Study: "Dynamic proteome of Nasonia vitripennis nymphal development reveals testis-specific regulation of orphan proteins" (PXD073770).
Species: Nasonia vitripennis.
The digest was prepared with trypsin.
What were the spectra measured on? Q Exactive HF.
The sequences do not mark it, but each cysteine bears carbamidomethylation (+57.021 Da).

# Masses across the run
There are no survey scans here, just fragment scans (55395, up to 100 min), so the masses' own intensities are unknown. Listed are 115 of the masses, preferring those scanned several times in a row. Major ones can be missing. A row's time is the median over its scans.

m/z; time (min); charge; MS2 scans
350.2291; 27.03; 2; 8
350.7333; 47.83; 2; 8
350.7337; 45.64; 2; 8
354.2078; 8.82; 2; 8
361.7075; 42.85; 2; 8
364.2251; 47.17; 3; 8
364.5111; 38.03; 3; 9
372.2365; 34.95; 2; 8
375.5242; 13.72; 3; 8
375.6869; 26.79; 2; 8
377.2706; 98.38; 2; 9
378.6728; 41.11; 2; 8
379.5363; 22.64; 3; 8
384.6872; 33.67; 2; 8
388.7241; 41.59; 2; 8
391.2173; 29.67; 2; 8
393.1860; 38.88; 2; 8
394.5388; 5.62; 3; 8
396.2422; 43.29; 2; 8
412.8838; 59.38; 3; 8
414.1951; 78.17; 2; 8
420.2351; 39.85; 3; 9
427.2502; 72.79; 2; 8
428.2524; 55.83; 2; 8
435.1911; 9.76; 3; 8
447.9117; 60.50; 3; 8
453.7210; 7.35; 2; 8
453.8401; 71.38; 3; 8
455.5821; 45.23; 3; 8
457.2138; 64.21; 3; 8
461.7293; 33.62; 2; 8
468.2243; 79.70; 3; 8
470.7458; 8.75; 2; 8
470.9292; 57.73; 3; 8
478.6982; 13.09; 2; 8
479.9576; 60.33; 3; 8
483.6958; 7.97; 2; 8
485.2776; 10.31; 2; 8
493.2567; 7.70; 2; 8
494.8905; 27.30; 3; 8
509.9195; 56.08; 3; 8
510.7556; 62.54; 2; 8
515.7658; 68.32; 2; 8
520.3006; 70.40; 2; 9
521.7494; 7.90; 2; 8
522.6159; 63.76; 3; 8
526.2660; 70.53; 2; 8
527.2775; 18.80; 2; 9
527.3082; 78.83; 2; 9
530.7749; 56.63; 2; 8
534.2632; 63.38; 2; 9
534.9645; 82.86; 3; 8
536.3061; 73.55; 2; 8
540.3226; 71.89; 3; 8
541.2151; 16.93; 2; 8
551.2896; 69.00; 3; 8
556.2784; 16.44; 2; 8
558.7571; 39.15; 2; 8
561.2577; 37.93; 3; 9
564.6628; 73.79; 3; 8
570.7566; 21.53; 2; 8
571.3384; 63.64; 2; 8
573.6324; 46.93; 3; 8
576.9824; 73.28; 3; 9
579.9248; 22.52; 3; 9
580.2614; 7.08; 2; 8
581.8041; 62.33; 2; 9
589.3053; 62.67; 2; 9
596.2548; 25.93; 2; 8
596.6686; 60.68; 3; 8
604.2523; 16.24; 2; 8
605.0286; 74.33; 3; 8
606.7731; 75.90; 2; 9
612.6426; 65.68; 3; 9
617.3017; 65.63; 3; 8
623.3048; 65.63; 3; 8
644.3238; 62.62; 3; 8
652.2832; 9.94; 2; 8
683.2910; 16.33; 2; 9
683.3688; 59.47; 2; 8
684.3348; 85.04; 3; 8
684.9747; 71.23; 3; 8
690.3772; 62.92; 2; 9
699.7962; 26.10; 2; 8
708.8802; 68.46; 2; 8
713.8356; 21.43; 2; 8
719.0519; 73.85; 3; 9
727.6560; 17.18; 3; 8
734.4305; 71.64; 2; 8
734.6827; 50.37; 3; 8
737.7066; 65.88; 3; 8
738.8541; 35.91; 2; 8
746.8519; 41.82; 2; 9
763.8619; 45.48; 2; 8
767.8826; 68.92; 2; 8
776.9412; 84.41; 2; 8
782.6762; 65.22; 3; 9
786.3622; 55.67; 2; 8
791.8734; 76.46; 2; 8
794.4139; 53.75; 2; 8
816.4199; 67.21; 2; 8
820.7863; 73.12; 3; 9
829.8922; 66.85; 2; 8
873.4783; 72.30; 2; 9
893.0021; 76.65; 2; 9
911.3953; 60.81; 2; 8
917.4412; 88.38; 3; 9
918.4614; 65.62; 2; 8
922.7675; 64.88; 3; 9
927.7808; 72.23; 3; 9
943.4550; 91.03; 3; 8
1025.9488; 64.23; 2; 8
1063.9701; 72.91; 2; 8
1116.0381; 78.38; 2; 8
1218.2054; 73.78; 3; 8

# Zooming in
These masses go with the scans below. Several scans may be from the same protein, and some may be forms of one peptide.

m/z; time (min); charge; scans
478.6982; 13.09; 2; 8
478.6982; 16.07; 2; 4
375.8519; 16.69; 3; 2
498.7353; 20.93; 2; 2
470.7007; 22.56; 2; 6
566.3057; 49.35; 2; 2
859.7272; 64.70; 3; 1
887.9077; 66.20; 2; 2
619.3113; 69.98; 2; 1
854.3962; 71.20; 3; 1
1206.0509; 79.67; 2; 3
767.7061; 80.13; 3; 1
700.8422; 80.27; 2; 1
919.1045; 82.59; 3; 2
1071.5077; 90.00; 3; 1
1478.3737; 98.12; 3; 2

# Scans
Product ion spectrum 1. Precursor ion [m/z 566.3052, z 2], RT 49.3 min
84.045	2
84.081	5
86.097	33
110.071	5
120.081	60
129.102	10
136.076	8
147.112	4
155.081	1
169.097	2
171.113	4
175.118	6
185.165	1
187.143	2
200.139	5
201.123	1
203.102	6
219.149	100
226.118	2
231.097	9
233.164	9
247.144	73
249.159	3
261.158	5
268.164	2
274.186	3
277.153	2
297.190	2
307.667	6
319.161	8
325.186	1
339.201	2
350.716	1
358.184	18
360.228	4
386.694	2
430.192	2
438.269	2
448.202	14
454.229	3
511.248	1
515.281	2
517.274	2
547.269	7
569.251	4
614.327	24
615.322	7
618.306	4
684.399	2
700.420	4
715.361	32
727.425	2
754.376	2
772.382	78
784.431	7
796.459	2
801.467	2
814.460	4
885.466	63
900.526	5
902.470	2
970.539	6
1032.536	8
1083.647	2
Sequence: VFLGPAVEGDK - 99%
From: Uncharacterized protein (A0A7M7IX93)
Annotation: y1+ +K (147.112); y3+ +GD (319.161); y4+ +E (448.202); y5+ +V (547.269); y6+ +A (618.306); y7+ +P (715.361); y7++ (358.184); y8+ +G (772.382); y8++ (386.694); y9+ +L (885.466); y10+ +F (1032.536); b2+ +VF (247.144); b3+ +L (360.228); b7+ (684.399); y1-H2O+ (129.102); y4-H2O+ (430.192); y8-H2O+ (754.376); a2+ (219.149); GP internal (155.081); PA internal (169.097); LG internal (171.113); GPA internal (226.118); FL-CO internal (233.164); FL internal (261.158); LGP internal (268.164); GPAV internal (325.186); LGPA internal (339.201); PAVEG internal (454.229); PAVEGD internal (569.251); imm E-H2O (84.045); imm K-NH3 (84.081); imm L/I (86.097); imm F (120.081)

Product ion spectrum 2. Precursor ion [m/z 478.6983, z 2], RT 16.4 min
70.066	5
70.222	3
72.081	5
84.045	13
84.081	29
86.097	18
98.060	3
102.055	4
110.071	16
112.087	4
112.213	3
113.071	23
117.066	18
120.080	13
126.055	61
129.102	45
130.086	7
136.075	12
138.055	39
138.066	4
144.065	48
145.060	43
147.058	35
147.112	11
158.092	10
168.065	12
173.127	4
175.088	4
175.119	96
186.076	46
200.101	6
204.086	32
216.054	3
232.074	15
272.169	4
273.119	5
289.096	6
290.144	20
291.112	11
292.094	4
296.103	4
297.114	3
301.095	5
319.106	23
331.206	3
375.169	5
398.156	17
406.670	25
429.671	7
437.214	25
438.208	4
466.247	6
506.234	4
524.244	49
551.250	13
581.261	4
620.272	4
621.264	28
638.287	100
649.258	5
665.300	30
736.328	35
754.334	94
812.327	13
Sequence: SGM(+15.99)NNFDR - 99%
From: Uncharacterized protein (A0A7M7IX93)
Annotation: y1+ +R (175.119); y2+ +D (290.144); y3+ +F (437.214); y4+ +N (551.250); y5+ +N (665.300); y6+ +M(+15.99) (812.327); y6++ (406.670); b2+ +SG (145.060); b3+ +M(+15.99) (292.094); y1-NH3+ (158.092); y2-NH3+ (273.119); y6-NH3++ (398.156); a2+ (117.066); GM(+15.99)N internal (319.106); imm R-NH3 (112.087); imm F (120.080)

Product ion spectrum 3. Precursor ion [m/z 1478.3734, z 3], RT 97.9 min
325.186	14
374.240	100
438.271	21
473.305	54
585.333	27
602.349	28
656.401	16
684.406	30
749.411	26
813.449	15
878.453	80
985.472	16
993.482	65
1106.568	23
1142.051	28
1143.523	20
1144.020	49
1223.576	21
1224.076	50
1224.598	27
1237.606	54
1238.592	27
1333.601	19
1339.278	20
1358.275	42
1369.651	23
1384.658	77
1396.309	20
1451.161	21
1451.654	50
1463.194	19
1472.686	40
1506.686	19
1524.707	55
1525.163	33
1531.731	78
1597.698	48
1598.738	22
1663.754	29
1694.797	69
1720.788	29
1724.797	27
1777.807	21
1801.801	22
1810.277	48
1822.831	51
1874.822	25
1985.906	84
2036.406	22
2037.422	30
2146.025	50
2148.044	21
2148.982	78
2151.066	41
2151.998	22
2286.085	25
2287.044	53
Sequence: VFLGPAVEGDKYDDYSYLLHYYQYFFMLDEFEVNLK as its M+2 isotope - 90%; alternatively VFLGPAVEGDKYDDYSYLLHYYQ(+0.98)YFFMLDEFEVNLK as its M+1 isotope - 10%
From: Uncharacterized protein (A0A7M7IX93)
Annotation (first sequence): y3+ +NLK (374.240); y4+ +V (473.305); y5+ +E (602.349); y6+ +F (749.411); y7+ +E (878.453); y8+ +D (993.482); y9+ +L (1106.568); y10+ +M (1237.606); y11+ +F (1384.658); y12+ +F (1531.731); y13+ +Y (1694.797); y14+ +Q (1822.831); y15+ +Y (1985.906); y16+ +Y (2148.982); y17+ +H (2286.085); y17++ (1143.523); y22++ (1463.194); y33++ (2036.406); b6+ (585.333); b7+ +V (684.406); b8+ +E (813.449); b14+ (1506.686); b19+ (2146.025); b20++ +H (1142.051); b21++ +Y (1223.576); GPAV internal (325.186); y17++ isotope (1144.020); b21++ isotope (1224.076)

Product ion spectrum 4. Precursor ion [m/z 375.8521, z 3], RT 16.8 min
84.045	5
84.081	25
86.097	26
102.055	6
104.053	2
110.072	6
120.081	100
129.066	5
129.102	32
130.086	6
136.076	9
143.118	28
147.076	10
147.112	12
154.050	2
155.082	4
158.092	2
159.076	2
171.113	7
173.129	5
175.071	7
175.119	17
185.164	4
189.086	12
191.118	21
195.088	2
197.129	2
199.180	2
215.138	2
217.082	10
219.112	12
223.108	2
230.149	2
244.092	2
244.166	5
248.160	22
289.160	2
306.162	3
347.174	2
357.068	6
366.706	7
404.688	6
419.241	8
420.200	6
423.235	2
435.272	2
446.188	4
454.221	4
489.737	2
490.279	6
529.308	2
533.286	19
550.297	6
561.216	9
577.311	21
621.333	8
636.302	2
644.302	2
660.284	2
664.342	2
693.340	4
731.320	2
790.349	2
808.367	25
Sequence: FAVN(+0.98)SDKDTK - 99%
From: Uncharacterized protein (A0A7M7IX93)
Annotation: y1+ +K (147.112); y2+ +T (248.160); y6+ (693.340); y6++ (347.174); y7+ +N(+0.98) (808.367); y7++ (404.688); y8++ +V (454.221); y9++ +A (489.737); b2+ +FA (219.112); y1-H2O+ (129.102); y1-NH3+ (130.086); y2-H2O+ (230.149); y7-H2O+ (790.349); a2+ (191.118); N(+0.98)SDK internal (446.188); imm K-NH3 (84.081); imm F (120.081)

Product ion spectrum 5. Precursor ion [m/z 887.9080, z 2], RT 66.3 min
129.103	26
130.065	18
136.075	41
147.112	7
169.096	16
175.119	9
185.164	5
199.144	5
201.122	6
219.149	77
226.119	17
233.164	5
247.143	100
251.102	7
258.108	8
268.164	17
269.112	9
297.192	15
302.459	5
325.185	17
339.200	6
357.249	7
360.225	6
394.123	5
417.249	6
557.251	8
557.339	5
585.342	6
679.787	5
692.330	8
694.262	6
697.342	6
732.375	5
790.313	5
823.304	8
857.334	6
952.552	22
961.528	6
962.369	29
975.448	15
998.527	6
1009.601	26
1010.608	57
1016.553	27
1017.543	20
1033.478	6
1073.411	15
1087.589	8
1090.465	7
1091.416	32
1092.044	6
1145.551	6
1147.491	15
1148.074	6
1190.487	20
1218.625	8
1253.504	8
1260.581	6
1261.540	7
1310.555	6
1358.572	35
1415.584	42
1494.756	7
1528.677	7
Relative to scan 1, this peptide measures about 643.21 Da heavier. The peaks in common include that scan's b2+ and b3+. Moved by the same mass: scan 1's y1+ to 790.313 (y6+ here), y3+ to 962.369 (y8+ here), y4+ to 1091.416 (y9+ here), y5+ to 1190.487 (y10+ here), y7+ to 1358.572 (y12+ here).
Sequence: VFLGPAVEGDKYDDYS - 99%
From: Uncharacterized protein (A0A7M7IX93)
Annotation: y2+ +YS (269.112); y6+ (790.313); y8+ +GD (962.369); y9+ +E (1091.416); y10+ +V (1190.487); y12+ +PA (1358.572); y12++ (679.787); y13+ +G (1415.584); y14+ +L (1528.677); b2+ +VF (247.143); b3+ +L (360.225); b4+ +G (417.249); b6+ +PA (585.342); y2-H2O+ (251.102); y9-H2O+ (1073.411); a2+ (219.149); a6+ (557.339); PA internal (169.096); GPA internal (226.119); LGP internal (268.164); GPAV internal (325.185); LGPA internal (339.200); YDD internal (394.123); imm Y (136.075)

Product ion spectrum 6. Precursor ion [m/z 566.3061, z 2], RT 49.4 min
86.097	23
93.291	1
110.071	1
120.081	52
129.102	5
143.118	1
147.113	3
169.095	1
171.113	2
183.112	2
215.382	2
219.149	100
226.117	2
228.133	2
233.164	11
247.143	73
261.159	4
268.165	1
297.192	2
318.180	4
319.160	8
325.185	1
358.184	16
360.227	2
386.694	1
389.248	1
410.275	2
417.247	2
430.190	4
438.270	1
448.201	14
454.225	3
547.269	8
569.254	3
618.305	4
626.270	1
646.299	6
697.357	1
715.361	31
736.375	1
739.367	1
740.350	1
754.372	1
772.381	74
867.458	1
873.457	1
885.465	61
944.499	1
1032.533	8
The same precursor as scan 1 and at about the same time. The peaks in common include scan 1's y5+, y6+, y7+, y7++, y8+, y8++, y9+ and y10+.
Sequence: VFLGPAVEGDK - 99%
From: Uncharacterized protein (A0A7M7IX93)
Annotation: y1+ +K (147.113); y3+ +GD (319.160); y4+ +E (448.201); y5+ +V (547.269); y6+ +A (618.305); y7+ +P (715.361); y7++ (358.184); y8+ +G (772.381); y8++ (386.694); y9+ +L (885.465); y10+ +F (1032.533); b2+ +VF (247.143); b3+ +L (360.227); b4+ +G (417.247); y1-H2O+ (129.102); y4-H2O+ (430.190); y8-H2O+ (754.372); y9-H2O+ (867.458); a2+ (219.149); LG-CO internal (143.118); PA internal (169.095); LG internal (171.113); GPA internal (226.117); FL-CO internal (233.164); FL internal (261.159); LGP internal (268.165); FLG internal (318.180); GPAV internal (325.185); PAVEG internal (454.225); PAVEGD internal (569.254); imm L/I (86.097); imm F (120.081)

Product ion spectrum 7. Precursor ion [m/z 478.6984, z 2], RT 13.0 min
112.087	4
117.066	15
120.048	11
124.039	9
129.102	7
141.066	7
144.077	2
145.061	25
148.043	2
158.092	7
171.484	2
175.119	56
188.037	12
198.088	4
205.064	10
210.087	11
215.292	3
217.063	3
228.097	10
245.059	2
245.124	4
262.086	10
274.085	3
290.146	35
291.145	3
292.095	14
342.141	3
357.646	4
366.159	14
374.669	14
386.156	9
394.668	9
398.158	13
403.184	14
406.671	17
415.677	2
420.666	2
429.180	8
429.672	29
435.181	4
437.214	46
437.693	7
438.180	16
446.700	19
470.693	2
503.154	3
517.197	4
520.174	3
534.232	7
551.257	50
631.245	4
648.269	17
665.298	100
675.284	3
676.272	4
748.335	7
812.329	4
Same precursor as scan 2, but 3 min earlier. Shared peaks include that scan's b3+, y1+, y2+, y3+, y4+, y5+, y6+ and y6++.
Sequence: SGM(+15.99)NNFDR - 99%
From: Uncharacterized protein (A0A7M7IX93)
Annotation: y1+ +R (175.119); y2+ +D (290.146); y3+ +F (437.214); y4+ +N (551.257); y5+ +N (665.298); y6+ +M(+15.99) (812.329); y6++ (406.671); y7++ +G (435.181); b2+ +SG (145.061); b3+ +M(+15.99) (292.095); y1-NH3+ (158.092); y4-NH3+ (534.232); y5-NH3+ (648.269); y6-CH4SO+ (748.335); y6-CH4SO++ (374.669); y6-NH3++ (398.158); y7-CH4SO++ (403.184); b3-CH4SO+ (228.097); b3-H2O+ (274.085); b4-CH4SO+ (342.141); b5-NH3+ (503.154); a2+ (117.066); p-CH4SO++ (446.700); GM(+15.99) internal (205.064); M(+15.99)N internal (262.086); imm R-NH3 (112.087)

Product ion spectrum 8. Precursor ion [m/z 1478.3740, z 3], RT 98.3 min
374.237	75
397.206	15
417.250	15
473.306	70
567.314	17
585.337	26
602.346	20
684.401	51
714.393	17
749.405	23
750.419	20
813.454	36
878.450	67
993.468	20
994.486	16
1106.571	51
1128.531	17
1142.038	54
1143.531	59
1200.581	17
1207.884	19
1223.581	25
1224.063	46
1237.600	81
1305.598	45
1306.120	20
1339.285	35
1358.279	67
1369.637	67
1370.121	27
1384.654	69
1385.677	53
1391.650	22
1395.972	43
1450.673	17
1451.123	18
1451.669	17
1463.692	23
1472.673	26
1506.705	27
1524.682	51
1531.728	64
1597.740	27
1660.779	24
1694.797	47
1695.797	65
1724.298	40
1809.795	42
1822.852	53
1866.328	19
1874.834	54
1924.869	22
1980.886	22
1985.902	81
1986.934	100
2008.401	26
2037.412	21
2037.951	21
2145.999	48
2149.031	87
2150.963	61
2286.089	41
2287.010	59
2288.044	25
Sequence: VFLGPAVEGDKYDDYSYLLHYYQYFFMLDEFEVNLK as its M+2 isotope - 95%
From: Uncharacterized protein (A0A7M7IX93)
Annotation: y3+ +NLK (374.237); y4+ +V (473.306); y5+ +E (602.346); y6+ +F (749.405); y7+ +E (878.450); y9+ +LD (1106.571); y10+ +M (1237.600); y11+ +F (1384.654); y12+ +F (1531.728); y13+ +Y (1694.797); y14+ +Q (1822.852); y15+ +Y (1985.902); y15++ (993.468); y16+ +Y (2149.031); y17+ +H (2286.089); y17++ (1143.531); y28++ (1809.795); b4+ (417.250); b6+ +PA (585.337); b7+ +V (684.401); b8+ +E (813.454); b13+ (1391.650); b14+ +D (1506.705); b19+ (2145.999); b20++ +H (1142.038); b21++ +Y (1223.581); b24++ +YQY (1450.673); b26++ +FF (1597.740); b6-H2O+ (567.314); PAVE internal (397.206); y13+ isotope (1695.797)

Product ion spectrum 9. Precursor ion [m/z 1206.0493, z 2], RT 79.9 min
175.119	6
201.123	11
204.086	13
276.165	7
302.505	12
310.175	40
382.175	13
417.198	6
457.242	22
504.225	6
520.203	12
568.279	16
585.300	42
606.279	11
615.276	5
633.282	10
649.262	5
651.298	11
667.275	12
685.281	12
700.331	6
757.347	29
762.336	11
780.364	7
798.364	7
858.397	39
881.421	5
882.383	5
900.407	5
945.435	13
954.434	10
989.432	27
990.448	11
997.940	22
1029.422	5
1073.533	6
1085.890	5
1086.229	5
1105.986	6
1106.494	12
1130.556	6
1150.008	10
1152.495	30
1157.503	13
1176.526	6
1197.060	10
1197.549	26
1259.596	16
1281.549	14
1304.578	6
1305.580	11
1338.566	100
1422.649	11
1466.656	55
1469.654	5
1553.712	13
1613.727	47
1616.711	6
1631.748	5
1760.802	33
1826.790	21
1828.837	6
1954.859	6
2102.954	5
Sequence: LSTDSFFFKGEYMTGDQFYK - 99%
From: Uncharacterized protein (A0A7M7IX93)
Annotation: y2+ +YK (310.175); y3+ +F (457.242); y4+ +Q (585.300); y5+ +D (700.331); y6+ +G (757.347); y7+ +T (858.397); y8+ +M (989.432); y9+ +Y (1152.495); y10+ +E (1281.549); y11+ +G (1338.566); y12+ +K (1466.656); y13+ +F (1613.727); y14+ +F (1760.802); y15++ +F (954.434); y16++ +S (997.940); y18++ +TD (1105.986); b2+ +LS (201.123); b4+ +TD (417.198); b5+ +S (504.225); b6+ +F (651.298); b7+ +F (798.364); b8+ +F (945.435); b9+ +K (1073.533); b10+ +G (1130.556); b11+ +E (1259.596); b12+ +Y (1422.649); b13+ +M (1553.712); b16+ +TGD (1826.790); b17+ +Q (1954.859); y4-NH3+ (568.279); b6-H2O+ (633.282); b7-H2O+ (780.364); p-H2O++ (1197.060); p-NH3++ (1197.549); SFF internal (382.175); y18++ isotope (1106.494)

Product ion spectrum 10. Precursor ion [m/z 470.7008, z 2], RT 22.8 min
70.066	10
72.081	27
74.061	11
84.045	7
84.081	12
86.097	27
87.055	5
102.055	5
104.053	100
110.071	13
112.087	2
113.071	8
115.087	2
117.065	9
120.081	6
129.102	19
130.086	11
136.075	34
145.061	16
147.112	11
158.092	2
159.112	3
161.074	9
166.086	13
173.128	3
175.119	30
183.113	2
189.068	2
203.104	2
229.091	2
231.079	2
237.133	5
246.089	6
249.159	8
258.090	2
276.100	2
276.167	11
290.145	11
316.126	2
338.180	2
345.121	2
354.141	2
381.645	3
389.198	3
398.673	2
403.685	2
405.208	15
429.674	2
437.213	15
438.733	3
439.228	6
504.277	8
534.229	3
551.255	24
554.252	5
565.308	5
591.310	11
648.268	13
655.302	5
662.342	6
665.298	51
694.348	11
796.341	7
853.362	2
Against scan 2, this peptide measures about 16.00 Da lighter. Shared peaks include scan 2's b2+, y1+, y2+, y3+, y4+ and y5+. Shifted by that mass, divided by the ion's charge: scan 2's b3+ to 276.100, y6+ to 796.341, y6++ to 398.673.
Sequence: SGMNNFDR - 99%
From: Uncharacterized protein (A0A7M7IX93)
Annotation: y1+ +R (175.119); y2+ +D (290.145); y3+ +F (437.213); y4+ +N (551.255); y5+ +N (665.298); y6+ +M (796.341); y6++ (398.673); y7+ +G (853.362); b2+ +SG (145.061); b3+ +M (276.100); y1-NH3+ (158.092); y4-NH3+ (534.229); y5-NH3+ (648.268); b3-H2O+ (258.090); a2+ (117.065); GM-CO internal (161.074); GM internal (189.068); NN internal (229.091); MN internal (246.089); imm N (87.055); imm M (104.053); imm R-NH3 (112.087); imm F (120.081)

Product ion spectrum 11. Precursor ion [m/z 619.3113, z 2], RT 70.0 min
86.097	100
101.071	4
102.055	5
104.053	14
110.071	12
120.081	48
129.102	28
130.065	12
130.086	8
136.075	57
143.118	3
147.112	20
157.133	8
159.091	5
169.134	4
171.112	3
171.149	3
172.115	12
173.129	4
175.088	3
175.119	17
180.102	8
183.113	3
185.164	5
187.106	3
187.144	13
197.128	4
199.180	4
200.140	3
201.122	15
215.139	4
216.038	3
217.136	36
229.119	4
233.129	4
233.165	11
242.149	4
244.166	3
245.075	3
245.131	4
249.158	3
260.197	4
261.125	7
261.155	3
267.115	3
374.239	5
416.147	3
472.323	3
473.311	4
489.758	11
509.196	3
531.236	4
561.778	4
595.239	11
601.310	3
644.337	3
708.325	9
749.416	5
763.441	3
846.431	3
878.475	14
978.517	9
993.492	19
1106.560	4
Sequence: MLDEFEVNLK - 95%
From: Uncharacterized protein (A0A7M7IX93)
Annotation: y1+ +K (147.112); y2+ +L (260.197); y3+ +N (374.239); y4+ +V (473.311); y6+ +FE (749.416); y8+ +DE (993.492); y9+ +L (1106.560); b2+ +ML (245.131); y1-H2O+ (129.102); y1-NH3+ (130.086); a2+ (217.136); LD-CO internal (201.122); LD internal (229.119); DE internal (245.075); imm L/I (86.097); imm E (102.055); imm M (104.053); imm F (120.081)

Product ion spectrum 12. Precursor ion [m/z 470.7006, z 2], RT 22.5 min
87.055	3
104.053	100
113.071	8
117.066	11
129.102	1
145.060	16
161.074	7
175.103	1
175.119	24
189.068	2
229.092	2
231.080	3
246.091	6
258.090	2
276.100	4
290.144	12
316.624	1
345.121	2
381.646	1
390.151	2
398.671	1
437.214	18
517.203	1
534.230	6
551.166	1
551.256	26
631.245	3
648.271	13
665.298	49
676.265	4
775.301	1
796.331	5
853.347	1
The same precursor as scan 10 and at about the same time. Recurring here: scan 10's b3+, y1+, y2+, y3+, y4+, y5+, y6+ and y6++.
Sequence: SGMNNFDR - 99%
From: Uncharacterized protein (A0A7M7IX93)
Annotation: y1+ +R (175.119); y2+ +D (290.144); y3+ +F (437.214); y4+ +N (551.256); y5+ +N (665.298); y6+ +M (796.331); y6++ (398.671); b2+ +SG (145.060); b3+ +M (276.100); y4-NH3+ (534.230); y5-NH3+ (648.271); b3-H2O+ (258.090); a2+ (117.066); GM-CO internal (161.074); GM internal (189.068); NN internal (229.092); MN internal (246.091); imm N (87.055); imm M (104.053)

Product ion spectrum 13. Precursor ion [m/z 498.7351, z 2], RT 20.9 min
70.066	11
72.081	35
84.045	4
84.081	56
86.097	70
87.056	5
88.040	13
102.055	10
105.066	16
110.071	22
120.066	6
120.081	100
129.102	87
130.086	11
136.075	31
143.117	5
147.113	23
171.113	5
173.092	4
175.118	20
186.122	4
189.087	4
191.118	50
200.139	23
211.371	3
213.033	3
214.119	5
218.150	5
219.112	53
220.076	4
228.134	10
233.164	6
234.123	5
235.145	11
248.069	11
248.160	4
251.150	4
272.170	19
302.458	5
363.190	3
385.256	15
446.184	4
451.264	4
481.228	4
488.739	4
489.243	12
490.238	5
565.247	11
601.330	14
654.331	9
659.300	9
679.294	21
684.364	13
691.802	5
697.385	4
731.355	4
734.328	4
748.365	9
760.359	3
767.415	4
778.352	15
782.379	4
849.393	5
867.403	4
Sequence: FAVNSDKDT - 99%
From: Uncharacterized protein (A0A7M7IX93)
Annotation: y1+ +T (120.066); y3+ +KD (363.190); y5+ +SD (565.247); y6+ +N (679.294); y7+ +V (778.352); y8+ +A (849.393); b2+ +FA (219.112); y1-H2O+ (102.055); y7-H2O+ (760.359); a2+ (191.118); imm V (72.081); imm K-NH3 (84.081); imm N (87.056); imm D (88.040); imm F (120.081)

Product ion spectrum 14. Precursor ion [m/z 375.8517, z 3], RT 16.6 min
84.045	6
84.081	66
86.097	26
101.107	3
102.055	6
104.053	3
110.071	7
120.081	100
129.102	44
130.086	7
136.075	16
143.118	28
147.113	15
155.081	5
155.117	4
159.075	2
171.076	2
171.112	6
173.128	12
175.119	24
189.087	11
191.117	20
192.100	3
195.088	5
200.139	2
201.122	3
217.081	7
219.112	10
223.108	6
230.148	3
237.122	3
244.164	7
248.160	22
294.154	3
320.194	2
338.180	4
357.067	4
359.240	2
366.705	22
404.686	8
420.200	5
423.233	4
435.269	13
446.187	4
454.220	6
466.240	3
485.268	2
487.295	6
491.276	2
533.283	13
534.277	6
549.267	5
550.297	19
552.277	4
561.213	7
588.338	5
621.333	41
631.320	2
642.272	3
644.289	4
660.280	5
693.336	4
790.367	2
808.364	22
The same precursor as scan 4 and at about the same time. The peaks in common include scan 4's b2+, y1+, y2+, y6+, y7+, y7++ and y8++.
Sequence: FAVN(+0.98)SDKDTK - 99%
From: Uncharacterized protein (A0A7M7IX93)
Annotation: y1+ +K (147.113); y2+ +T (248.160); y4+ +KD (491.276); y6+ +SD (693.336); y7+ +N(+0.98) (808.364); y7++ (404.686); y8++ +V (454.220); b2+ +FA (219.112); y1-H2O+ (129.102); y1-NH3+ (130.086); y2-H2O+ (230.148); a2+ (191.117); N(+0.98)SDK internal (446.187); imm K-NH3 (84.081); imm K (101.107); imm F (120.081)

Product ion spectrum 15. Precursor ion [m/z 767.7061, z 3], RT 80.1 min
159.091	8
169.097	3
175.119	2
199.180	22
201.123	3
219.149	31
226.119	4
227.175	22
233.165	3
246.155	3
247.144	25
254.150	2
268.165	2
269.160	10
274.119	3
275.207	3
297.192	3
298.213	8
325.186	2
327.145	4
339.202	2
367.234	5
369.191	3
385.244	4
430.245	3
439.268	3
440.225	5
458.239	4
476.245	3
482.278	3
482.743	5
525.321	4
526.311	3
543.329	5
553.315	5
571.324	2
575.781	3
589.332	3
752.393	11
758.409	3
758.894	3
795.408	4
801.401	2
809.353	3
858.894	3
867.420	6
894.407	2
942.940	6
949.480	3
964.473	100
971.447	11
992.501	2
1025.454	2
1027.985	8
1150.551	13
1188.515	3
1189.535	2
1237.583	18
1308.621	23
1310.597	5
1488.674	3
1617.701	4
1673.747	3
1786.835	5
Against scan 5, the neutral mass is about 526.30 Da heavier. Shared peaks include scan 5's b2+. Shifted by that mass, divided by the ion's charge: that scan's y2+ to 795.408 (y6+ here), y8+ to 1488.674 (y12+ here), y9+ to 1617.701 (y13+ here), y12++ to 942.940 (y16++ here).
Sequence: VFLGPAVEGDKYDDYSYLLH - 99%
From: Uncharacterized protein (A0A7M7IX93)
Annotation: y2+ +LH (269.160); y6+ (795.408); y8+ +DD (1025.454); y9+ +Y (1188.515); y12+ +GDK (1488.674); y13+ +E (1617.701); y13++ (809.353); y14++ +V (858.894); y15++ +A (894.407); y16++ +P (942.940); y17++ +G (971.447); y18++ +L (1027.985); b2+ +VF (247.144); a2+ (219.149); GPA internal (226.119); LGP internal (268.165); GPAV internal (325.186); LGPA internal (339.202)

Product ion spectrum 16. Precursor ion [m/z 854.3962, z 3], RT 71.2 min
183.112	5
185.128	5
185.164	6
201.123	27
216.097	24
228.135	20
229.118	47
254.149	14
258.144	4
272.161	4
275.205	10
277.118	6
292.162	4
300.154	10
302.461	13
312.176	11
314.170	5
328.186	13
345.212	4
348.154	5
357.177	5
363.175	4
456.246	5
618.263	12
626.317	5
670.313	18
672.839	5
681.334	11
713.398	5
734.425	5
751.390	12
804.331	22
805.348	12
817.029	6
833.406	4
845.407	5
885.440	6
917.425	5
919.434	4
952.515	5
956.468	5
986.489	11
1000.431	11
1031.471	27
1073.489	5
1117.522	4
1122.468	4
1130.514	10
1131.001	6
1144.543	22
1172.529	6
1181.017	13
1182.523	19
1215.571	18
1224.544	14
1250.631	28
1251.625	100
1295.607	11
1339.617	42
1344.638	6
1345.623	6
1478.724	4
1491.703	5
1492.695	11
Sequence: LSTDSFFFKGEYMTGDQFYKK plus a sodium ion in place of a proton (+21.982 Da), site not determined - 40%
From: Uncharacterized protein (A0A7M7IX93), if the peptide is right
Annotation: y2+ +KK (275.205); y5+ +QFY (713.398); y7+ +GD (885.440); y8+ +T (986.489); y9+ +M (1117.522); y18++ (1130.514); y19++ +T (1181.017); y20++ +S (1224.544); b2+ +LS (201.123); y19-NH3++ (1172.529); b2-H2O+ (183.112)

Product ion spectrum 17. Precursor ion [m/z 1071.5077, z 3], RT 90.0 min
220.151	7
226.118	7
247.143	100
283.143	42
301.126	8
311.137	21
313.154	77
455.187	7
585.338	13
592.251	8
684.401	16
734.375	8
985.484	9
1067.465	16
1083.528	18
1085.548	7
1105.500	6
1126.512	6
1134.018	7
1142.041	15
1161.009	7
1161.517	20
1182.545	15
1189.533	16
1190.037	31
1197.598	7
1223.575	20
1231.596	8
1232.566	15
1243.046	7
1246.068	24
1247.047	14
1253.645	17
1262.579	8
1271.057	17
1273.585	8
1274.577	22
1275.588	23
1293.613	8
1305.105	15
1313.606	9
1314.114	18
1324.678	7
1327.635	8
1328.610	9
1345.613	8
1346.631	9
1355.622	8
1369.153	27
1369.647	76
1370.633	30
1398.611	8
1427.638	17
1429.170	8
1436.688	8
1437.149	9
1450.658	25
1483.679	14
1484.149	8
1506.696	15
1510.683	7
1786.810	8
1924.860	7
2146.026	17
Compared with scan 5, the neutral mass is about 1437.70 Da heavier. Shared peaks include scan 5's b2+ and b6+. Shifted by that mass, divided by the ion's charge: scan 5's y12++ to 1398.611 (y22++ here).
Sequence: VFLGPAVEGDKYDDYSYLLHYYQYFF - 99%
From: Uncharacterized protein (A0A7M7IX93)
Annotation: y2+ +FF (313.154); y7+ (1067.465); y9+ +LL (1293.613); y22++ (1398.611); y24++ +LG (1483.679); b2+ +VF (247.143); b6+ (585.338); b7+ +V (684.401); b10+ +EGD (985.484); b14+ (1506.696); b19+ (2146.026); b20++ +H (1142.041); b21++ +Y (1223.575); b22++ +Y (1305.105); b23++ +Q (1369.153); b24++ +Y (1450.658); y16-H2O++ (1105.500); GPA internal (226.118); YYQ internal (455.187); HYYQ internal (592.251); b23++ isotope (1369.647)

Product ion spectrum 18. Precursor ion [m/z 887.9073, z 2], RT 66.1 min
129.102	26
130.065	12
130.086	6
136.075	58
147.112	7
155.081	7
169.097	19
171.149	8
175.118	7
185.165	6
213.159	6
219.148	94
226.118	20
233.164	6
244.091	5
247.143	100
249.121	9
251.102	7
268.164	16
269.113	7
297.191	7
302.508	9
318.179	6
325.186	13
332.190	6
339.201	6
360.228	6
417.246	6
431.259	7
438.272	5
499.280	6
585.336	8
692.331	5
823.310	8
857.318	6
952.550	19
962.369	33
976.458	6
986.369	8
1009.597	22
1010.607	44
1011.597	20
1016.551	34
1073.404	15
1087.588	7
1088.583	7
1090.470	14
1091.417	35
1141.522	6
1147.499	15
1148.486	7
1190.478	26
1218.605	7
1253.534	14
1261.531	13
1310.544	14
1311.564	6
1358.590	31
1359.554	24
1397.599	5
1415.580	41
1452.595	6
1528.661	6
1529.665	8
The same precursor as scan 5 and at about the same time. Shared peaks include that scan's b6+, y2+, y8+, y9+, y10+, y12+, y13+ and y14+.
Sequence: VFLGPAVEGDKYDDYS - 99%
From: Uncharacterized protein (A0A7M7IX93)
Annotation: y2+ +YS (269.113); y8+ (962.369); y9+ +E (1091.417); y10+ +V (1190.478); y11+ +A (1261.531); y12+ +P (1358.590); y13+ +G (1415.580); y14+ +L (1528.661); b2+ +VF (247.143); b3+ +L (360.228); b4+ +G (417.246); b6+ +PA (585.336); y2-H2O+ (251.102); y9-H2O+ (1073.404); y13-H2O+ (1397.599); a2+ (219.148); GP internal (155.081); PA internal (169.097); GPA internal (226.118); LGP internal (268.164); FLG internal (318.179); GPAV internal (325.186); LGPA internal (339.201); imm Y (136.075); y14+ isotope (1529.665)

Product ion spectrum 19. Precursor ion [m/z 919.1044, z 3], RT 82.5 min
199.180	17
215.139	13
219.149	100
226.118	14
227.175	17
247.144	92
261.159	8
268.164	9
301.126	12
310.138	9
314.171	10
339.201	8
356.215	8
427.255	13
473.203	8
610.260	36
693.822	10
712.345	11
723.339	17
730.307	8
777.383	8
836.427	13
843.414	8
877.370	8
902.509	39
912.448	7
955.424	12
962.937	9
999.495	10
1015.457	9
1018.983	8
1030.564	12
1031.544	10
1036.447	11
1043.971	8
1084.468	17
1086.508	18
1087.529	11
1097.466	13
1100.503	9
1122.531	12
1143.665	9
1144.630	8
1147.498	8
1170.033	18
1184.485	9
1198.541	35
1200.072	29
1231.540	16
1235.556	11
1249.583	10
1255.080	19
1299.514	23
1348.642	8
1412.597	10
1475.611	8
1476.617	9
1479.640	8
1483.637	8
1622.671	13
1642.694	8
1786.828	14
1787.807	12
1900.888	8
Compared with scan 15, the neutral mass is about 454.19 Da heavier. Recurring here: scan 15's b2+. Moved by the same mass, divided by the ion's charge: scan 15's y2+ to 723.339 (y5+ here), y6+ to 1249.583 (y9+ here), y8+ to 1479.640 (y11+ here), y9+ to 1642.694 (y12+ here), y13++ to 1036.447 (y16++ here).
Sequence: VFLGPAVEGDKYDDYSYLLHYYQ - 99%
From: Uncharacterized protein (A0A7M7IX93)
Annotation: y2+ +YQ (310.138); y3+ +Y (473.203); y4+ +H (610.260); y5+ +L (723.339); y6+ +L (836.427); y7+ +Y (999.495); y8+ +S (1086.508); y9+ +Y (1249.583); y11+ +DD (1479.640); y12+ +Y (1642.694); y16++ (1036.447); y19++ +PAV (1170.033); y20++ +G (1198.541); y21++ +L (1255.080); b2+ +VF (247.144); a2+ (219.149); LL-CO internal (199.180); GPA internal (226.118); LL internal (227.175); FL internal (261.159); LGP internal (268.164); LGPA internal (339.201)

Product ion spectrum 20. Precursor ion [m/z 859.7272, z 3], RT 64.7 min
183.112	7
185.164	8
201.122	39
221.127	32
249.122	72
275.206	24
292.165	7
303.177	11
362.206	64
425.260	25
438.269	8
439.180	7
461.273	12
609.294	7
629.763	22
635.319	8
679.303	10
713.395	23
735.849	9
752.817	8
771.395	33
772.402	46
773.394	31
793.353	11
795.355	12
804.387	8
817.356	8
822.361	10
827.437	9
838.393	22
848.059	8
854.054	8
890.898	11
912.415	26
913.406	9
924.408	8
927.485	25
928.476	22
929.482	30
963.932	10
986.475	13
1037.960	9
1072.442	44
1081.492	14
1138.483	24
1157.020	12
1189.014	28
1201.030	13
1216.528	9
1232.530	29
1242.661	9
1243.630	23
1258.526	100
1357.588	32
Sequence: LSTDSFFFKGEYM(+15.99)TGDQFYKK, carrying a sodium ion in place of a proton (+21.982 Da) at an undetermined site - 40%
From: Uncharacterized protein (A0A7M7IX93), if the peptide is right
Annotation: y2+ +KK (275.206); y3+ +Y (438.269); y5+ +QF (713.395); y8+ +TGD (986.475); y12++ (752.817); y15++ +FFK (963.932); y18++ +DSF (1138.483); y19++ +T (1189.014); y20++ +S (1232.530); b2+ +LS (201.122); y19-CH4SO++ (1157.020); b2-H2O+ (183.112); p-NH3+++ (854.054)

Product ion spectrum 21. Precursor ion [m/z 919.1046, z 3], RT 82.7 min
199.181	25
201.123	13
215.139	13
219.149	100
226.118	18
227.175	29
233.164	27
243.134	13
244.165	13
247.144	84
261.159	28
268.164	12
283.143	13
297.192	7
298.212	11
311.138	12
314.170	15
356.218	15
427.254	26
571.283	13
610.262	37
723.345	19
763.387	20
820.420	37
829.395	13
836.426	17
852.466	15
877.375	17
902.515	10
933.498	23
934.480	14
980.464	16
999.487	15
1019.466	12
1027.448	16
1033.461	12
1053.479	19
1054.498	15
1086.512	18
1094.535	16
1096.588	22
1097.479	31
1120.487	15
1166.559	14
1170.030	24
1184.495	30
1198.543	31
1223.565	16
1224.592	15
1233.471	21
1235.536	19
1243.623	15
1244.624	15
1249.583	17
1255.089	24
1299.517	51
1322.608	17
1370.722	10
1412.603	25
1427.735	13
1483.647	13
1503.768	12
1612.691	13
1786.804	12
The same precursor as scan 19 and at about the same time. The peaks in common include that scan's y5+, y6+, y7+, y8+, y9+, y19++, y20++ and y21++.
Sequence: VFLGPAVEGDKYDDYSYLLHYYQ - 90%
From: Uncharacterized protein (A0A7M7IX93)
Annotation: y4+ (610.262); y5+ +L (723.345); y6+ +L (836.426); y7+ +Y (999.487); y8+ +S (1086.512); y9+ +Y (1249.583); y19++ (1170.030); y20++ +G (1198.543); y21++ +L (1255.089); b2+ +VF (247.144); b21++ (1223.565); y13-NH3++ (877.375); y16-H2O++ (1027.448); b9-H2O+ (852.466); a2+ (219.149); GPA internal (226.118); LGP internal (268.164)

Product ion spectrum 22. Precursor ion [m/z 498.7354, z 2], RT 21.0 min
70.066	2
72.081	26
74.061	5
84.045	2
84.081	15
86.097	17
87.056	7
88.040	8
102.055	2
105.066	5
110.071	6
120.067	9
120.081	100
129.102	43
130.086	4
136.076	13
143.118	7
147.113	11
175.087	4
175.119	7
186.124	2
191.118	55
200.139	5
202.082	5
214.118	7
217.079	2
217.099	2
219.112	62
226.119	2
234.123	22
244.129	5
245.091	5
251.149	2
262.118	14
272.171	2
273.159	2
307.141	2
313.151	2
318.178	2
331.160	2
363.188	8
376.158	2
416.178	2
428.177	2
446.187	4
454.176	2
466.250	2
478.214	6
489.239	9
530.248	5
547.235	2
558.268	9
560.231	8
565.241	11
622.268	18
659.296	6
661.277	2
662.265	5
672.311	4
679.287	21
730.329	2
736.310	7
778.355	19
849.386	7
The same precursor as scan 13 and at about the same time. The peaks in common include scan 13's b2+, y1+, y3+, y5+, y6+, y7+ and y8+.
Sequence: FAVNSDKDT - 99%
From: Uncharacterized protein (A0A7M7IX93)
Annotation: y1+ +T (120.067); y3+ +KD (363.188); y4+ +D (478.214); y5+ +S (565.241); y6+ +N (679.287); y7+ +V (778.355); y8+ +A (849.386); b2+ +FA (219.112); b3+ +V (318.178); y1-H2O+ (102.055); y2-H2O+ (217.079); y5-H2O+ (547.235); y6-H2O+ (661.277); y6-NH3+ (662.265); a2+ (191.118); VN-CO internal (186.124); NS internal (202.082); VN internal (214.118); DK internal (244.129); SDK-H2O internal (313.151); SDK internal (331.160); VNSD internal (416.178); SDKD internal (446.187); imm V (72.081); imm T (74.061); imm K-NH3 (84.081); imm N (87.056); imm D (88.040); imm F (120.081)

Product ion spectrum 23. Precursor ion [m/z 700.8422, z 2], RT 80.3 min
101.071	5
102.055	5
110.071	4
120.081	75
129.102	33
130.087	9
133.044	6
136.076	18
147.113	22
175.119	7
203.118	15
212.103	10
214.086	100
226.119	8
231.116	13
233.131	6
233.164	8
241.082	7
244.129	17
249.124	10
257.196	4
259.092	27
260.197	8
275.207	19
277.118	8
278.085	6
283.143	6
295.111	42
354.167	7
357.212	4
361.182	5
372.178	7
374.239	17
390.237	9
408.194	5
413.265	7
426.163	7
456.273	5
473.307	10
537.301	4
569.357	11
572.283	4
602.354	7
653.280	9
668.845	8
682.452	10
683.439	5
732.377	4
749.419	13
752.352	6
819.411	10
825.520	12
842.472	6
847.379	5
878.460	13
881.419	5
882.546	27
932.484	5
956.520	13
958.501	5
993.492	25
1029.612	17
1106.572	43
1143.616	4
Compared with scan 11, this peptide measures about 163.06 Da heavier. Recurring here: that scan's y1+, y2+, y3+, y4+, y6+, y8+ and y9+. Moved by the same mass: scan 11's b2+ to 408.194 (b3+ here).
Sequence: FM(+15.99)LDEFEVNLK - 99%
From: Uncharacterized protein (A0A7M7IX93)
Annotation: y1+ +K (147.113); y2+ +L (260.197); y3+ +N (374.239); y4+ +V (473.307); y5+ +E (602.354); y6+ +F (749.419); y7+ +E (878.460); y8+ +D (993.492); y9+ +L (1106.572); b2+ +FM(+15.99) (295.111); b3+ +L (408.194); y1-H2O+ (129.102); y1-NH3+ (130.087); y3-NH3+ (357.212); p-CH4SO++ (668.845); imm E (102.055); imm F (120.081)

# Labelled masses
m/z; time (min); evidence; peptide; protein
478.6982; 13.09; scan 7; SGM(+15.99)NNFDR; Uncharacterized protein (A0A7M7IX93)
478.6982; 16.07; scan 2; SGM(+15.99)NNFDR; Uncharacterized protein (A0A7M7IX93)
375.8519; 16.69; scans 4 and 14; FAVN(+0.98)SDKDTK; Uncharacterized protein (A0A7M7IX93)
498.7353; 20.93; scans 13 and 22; FAVNSDKDT; Uncharacterized protein (A0A7M7IX93)
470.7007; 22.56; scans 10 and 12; SGMNNFDR; Uncharacterized protein (A0A7M7IX93)
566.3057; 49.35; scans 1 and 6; VFLGPAVEGDK; Uncharacterized protein (A0A7M7IX93)
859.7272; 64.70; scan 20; LSTDSFFFKGEYM(+15.99)TGDQFYKK, carrying a sodium ion in place of a proton (+21.982 Da) at an undetermined site (only a guess); Uncharacterized protein (A0A7M7IX93), if the peptide is right
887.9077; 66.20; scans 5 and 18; VFLGPAVEGDKYDDYS; Uncharacterized protein (A0A7M7IX93)
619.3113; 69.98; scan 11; MLDEFEVNLK; Uncharacterized protein (A0A7M7IX93)
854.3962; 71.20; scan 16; LSTDSFFFKGEYMTGDQFYKK with a sodium ion in place of a proton (+21.982 Da) (unlocalised) (only a guess); Uncharacterized protein (A0A7M7IX93), if the peptide is right
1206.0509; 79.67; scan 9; LSTDSFFFKGEYMTGDQFYK; Uncharacterized protein (A0A7M7IX93)
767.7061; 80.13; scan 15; VFLGPAVEGDKYDDYSYLLH; Uncharacterized protein (A0A7M7IX93)
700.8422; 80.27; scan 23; FM(+15.99)LDEFEVNLK; Uncharacterized protein (A0A7M7IX93)
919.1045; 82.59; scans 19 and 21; VFLGPAVEGDKYDDYSYLLHYYQ; Uncharacterized protein (A0A7M7IX93)
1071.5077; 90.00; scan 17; VFLGPAVEGDKYDDYSYLLHYYQYFF; Uncharacterized protein (A0A7M7IX93)
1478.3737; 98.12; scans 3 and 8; VFLGPAVEGDKYDDYSYLLHYYQYFFMLDEFEVNLK as its M+2 isotope; Uncharacterized protein (A0A7M7IX93)

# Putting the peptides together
- Scans 1, 2, 3, 4, 5, 6, 7, 8, 9, 10, 11, 12, 13, 14, 15, 17, 18, 19, 21, 22 and 23: 12 peptides of Uncharacterized protein (A0A7M7IX93). These scans cover residues 515-524 and 529-592 of its 698 residues. Scans 16 and 20 may belong here too.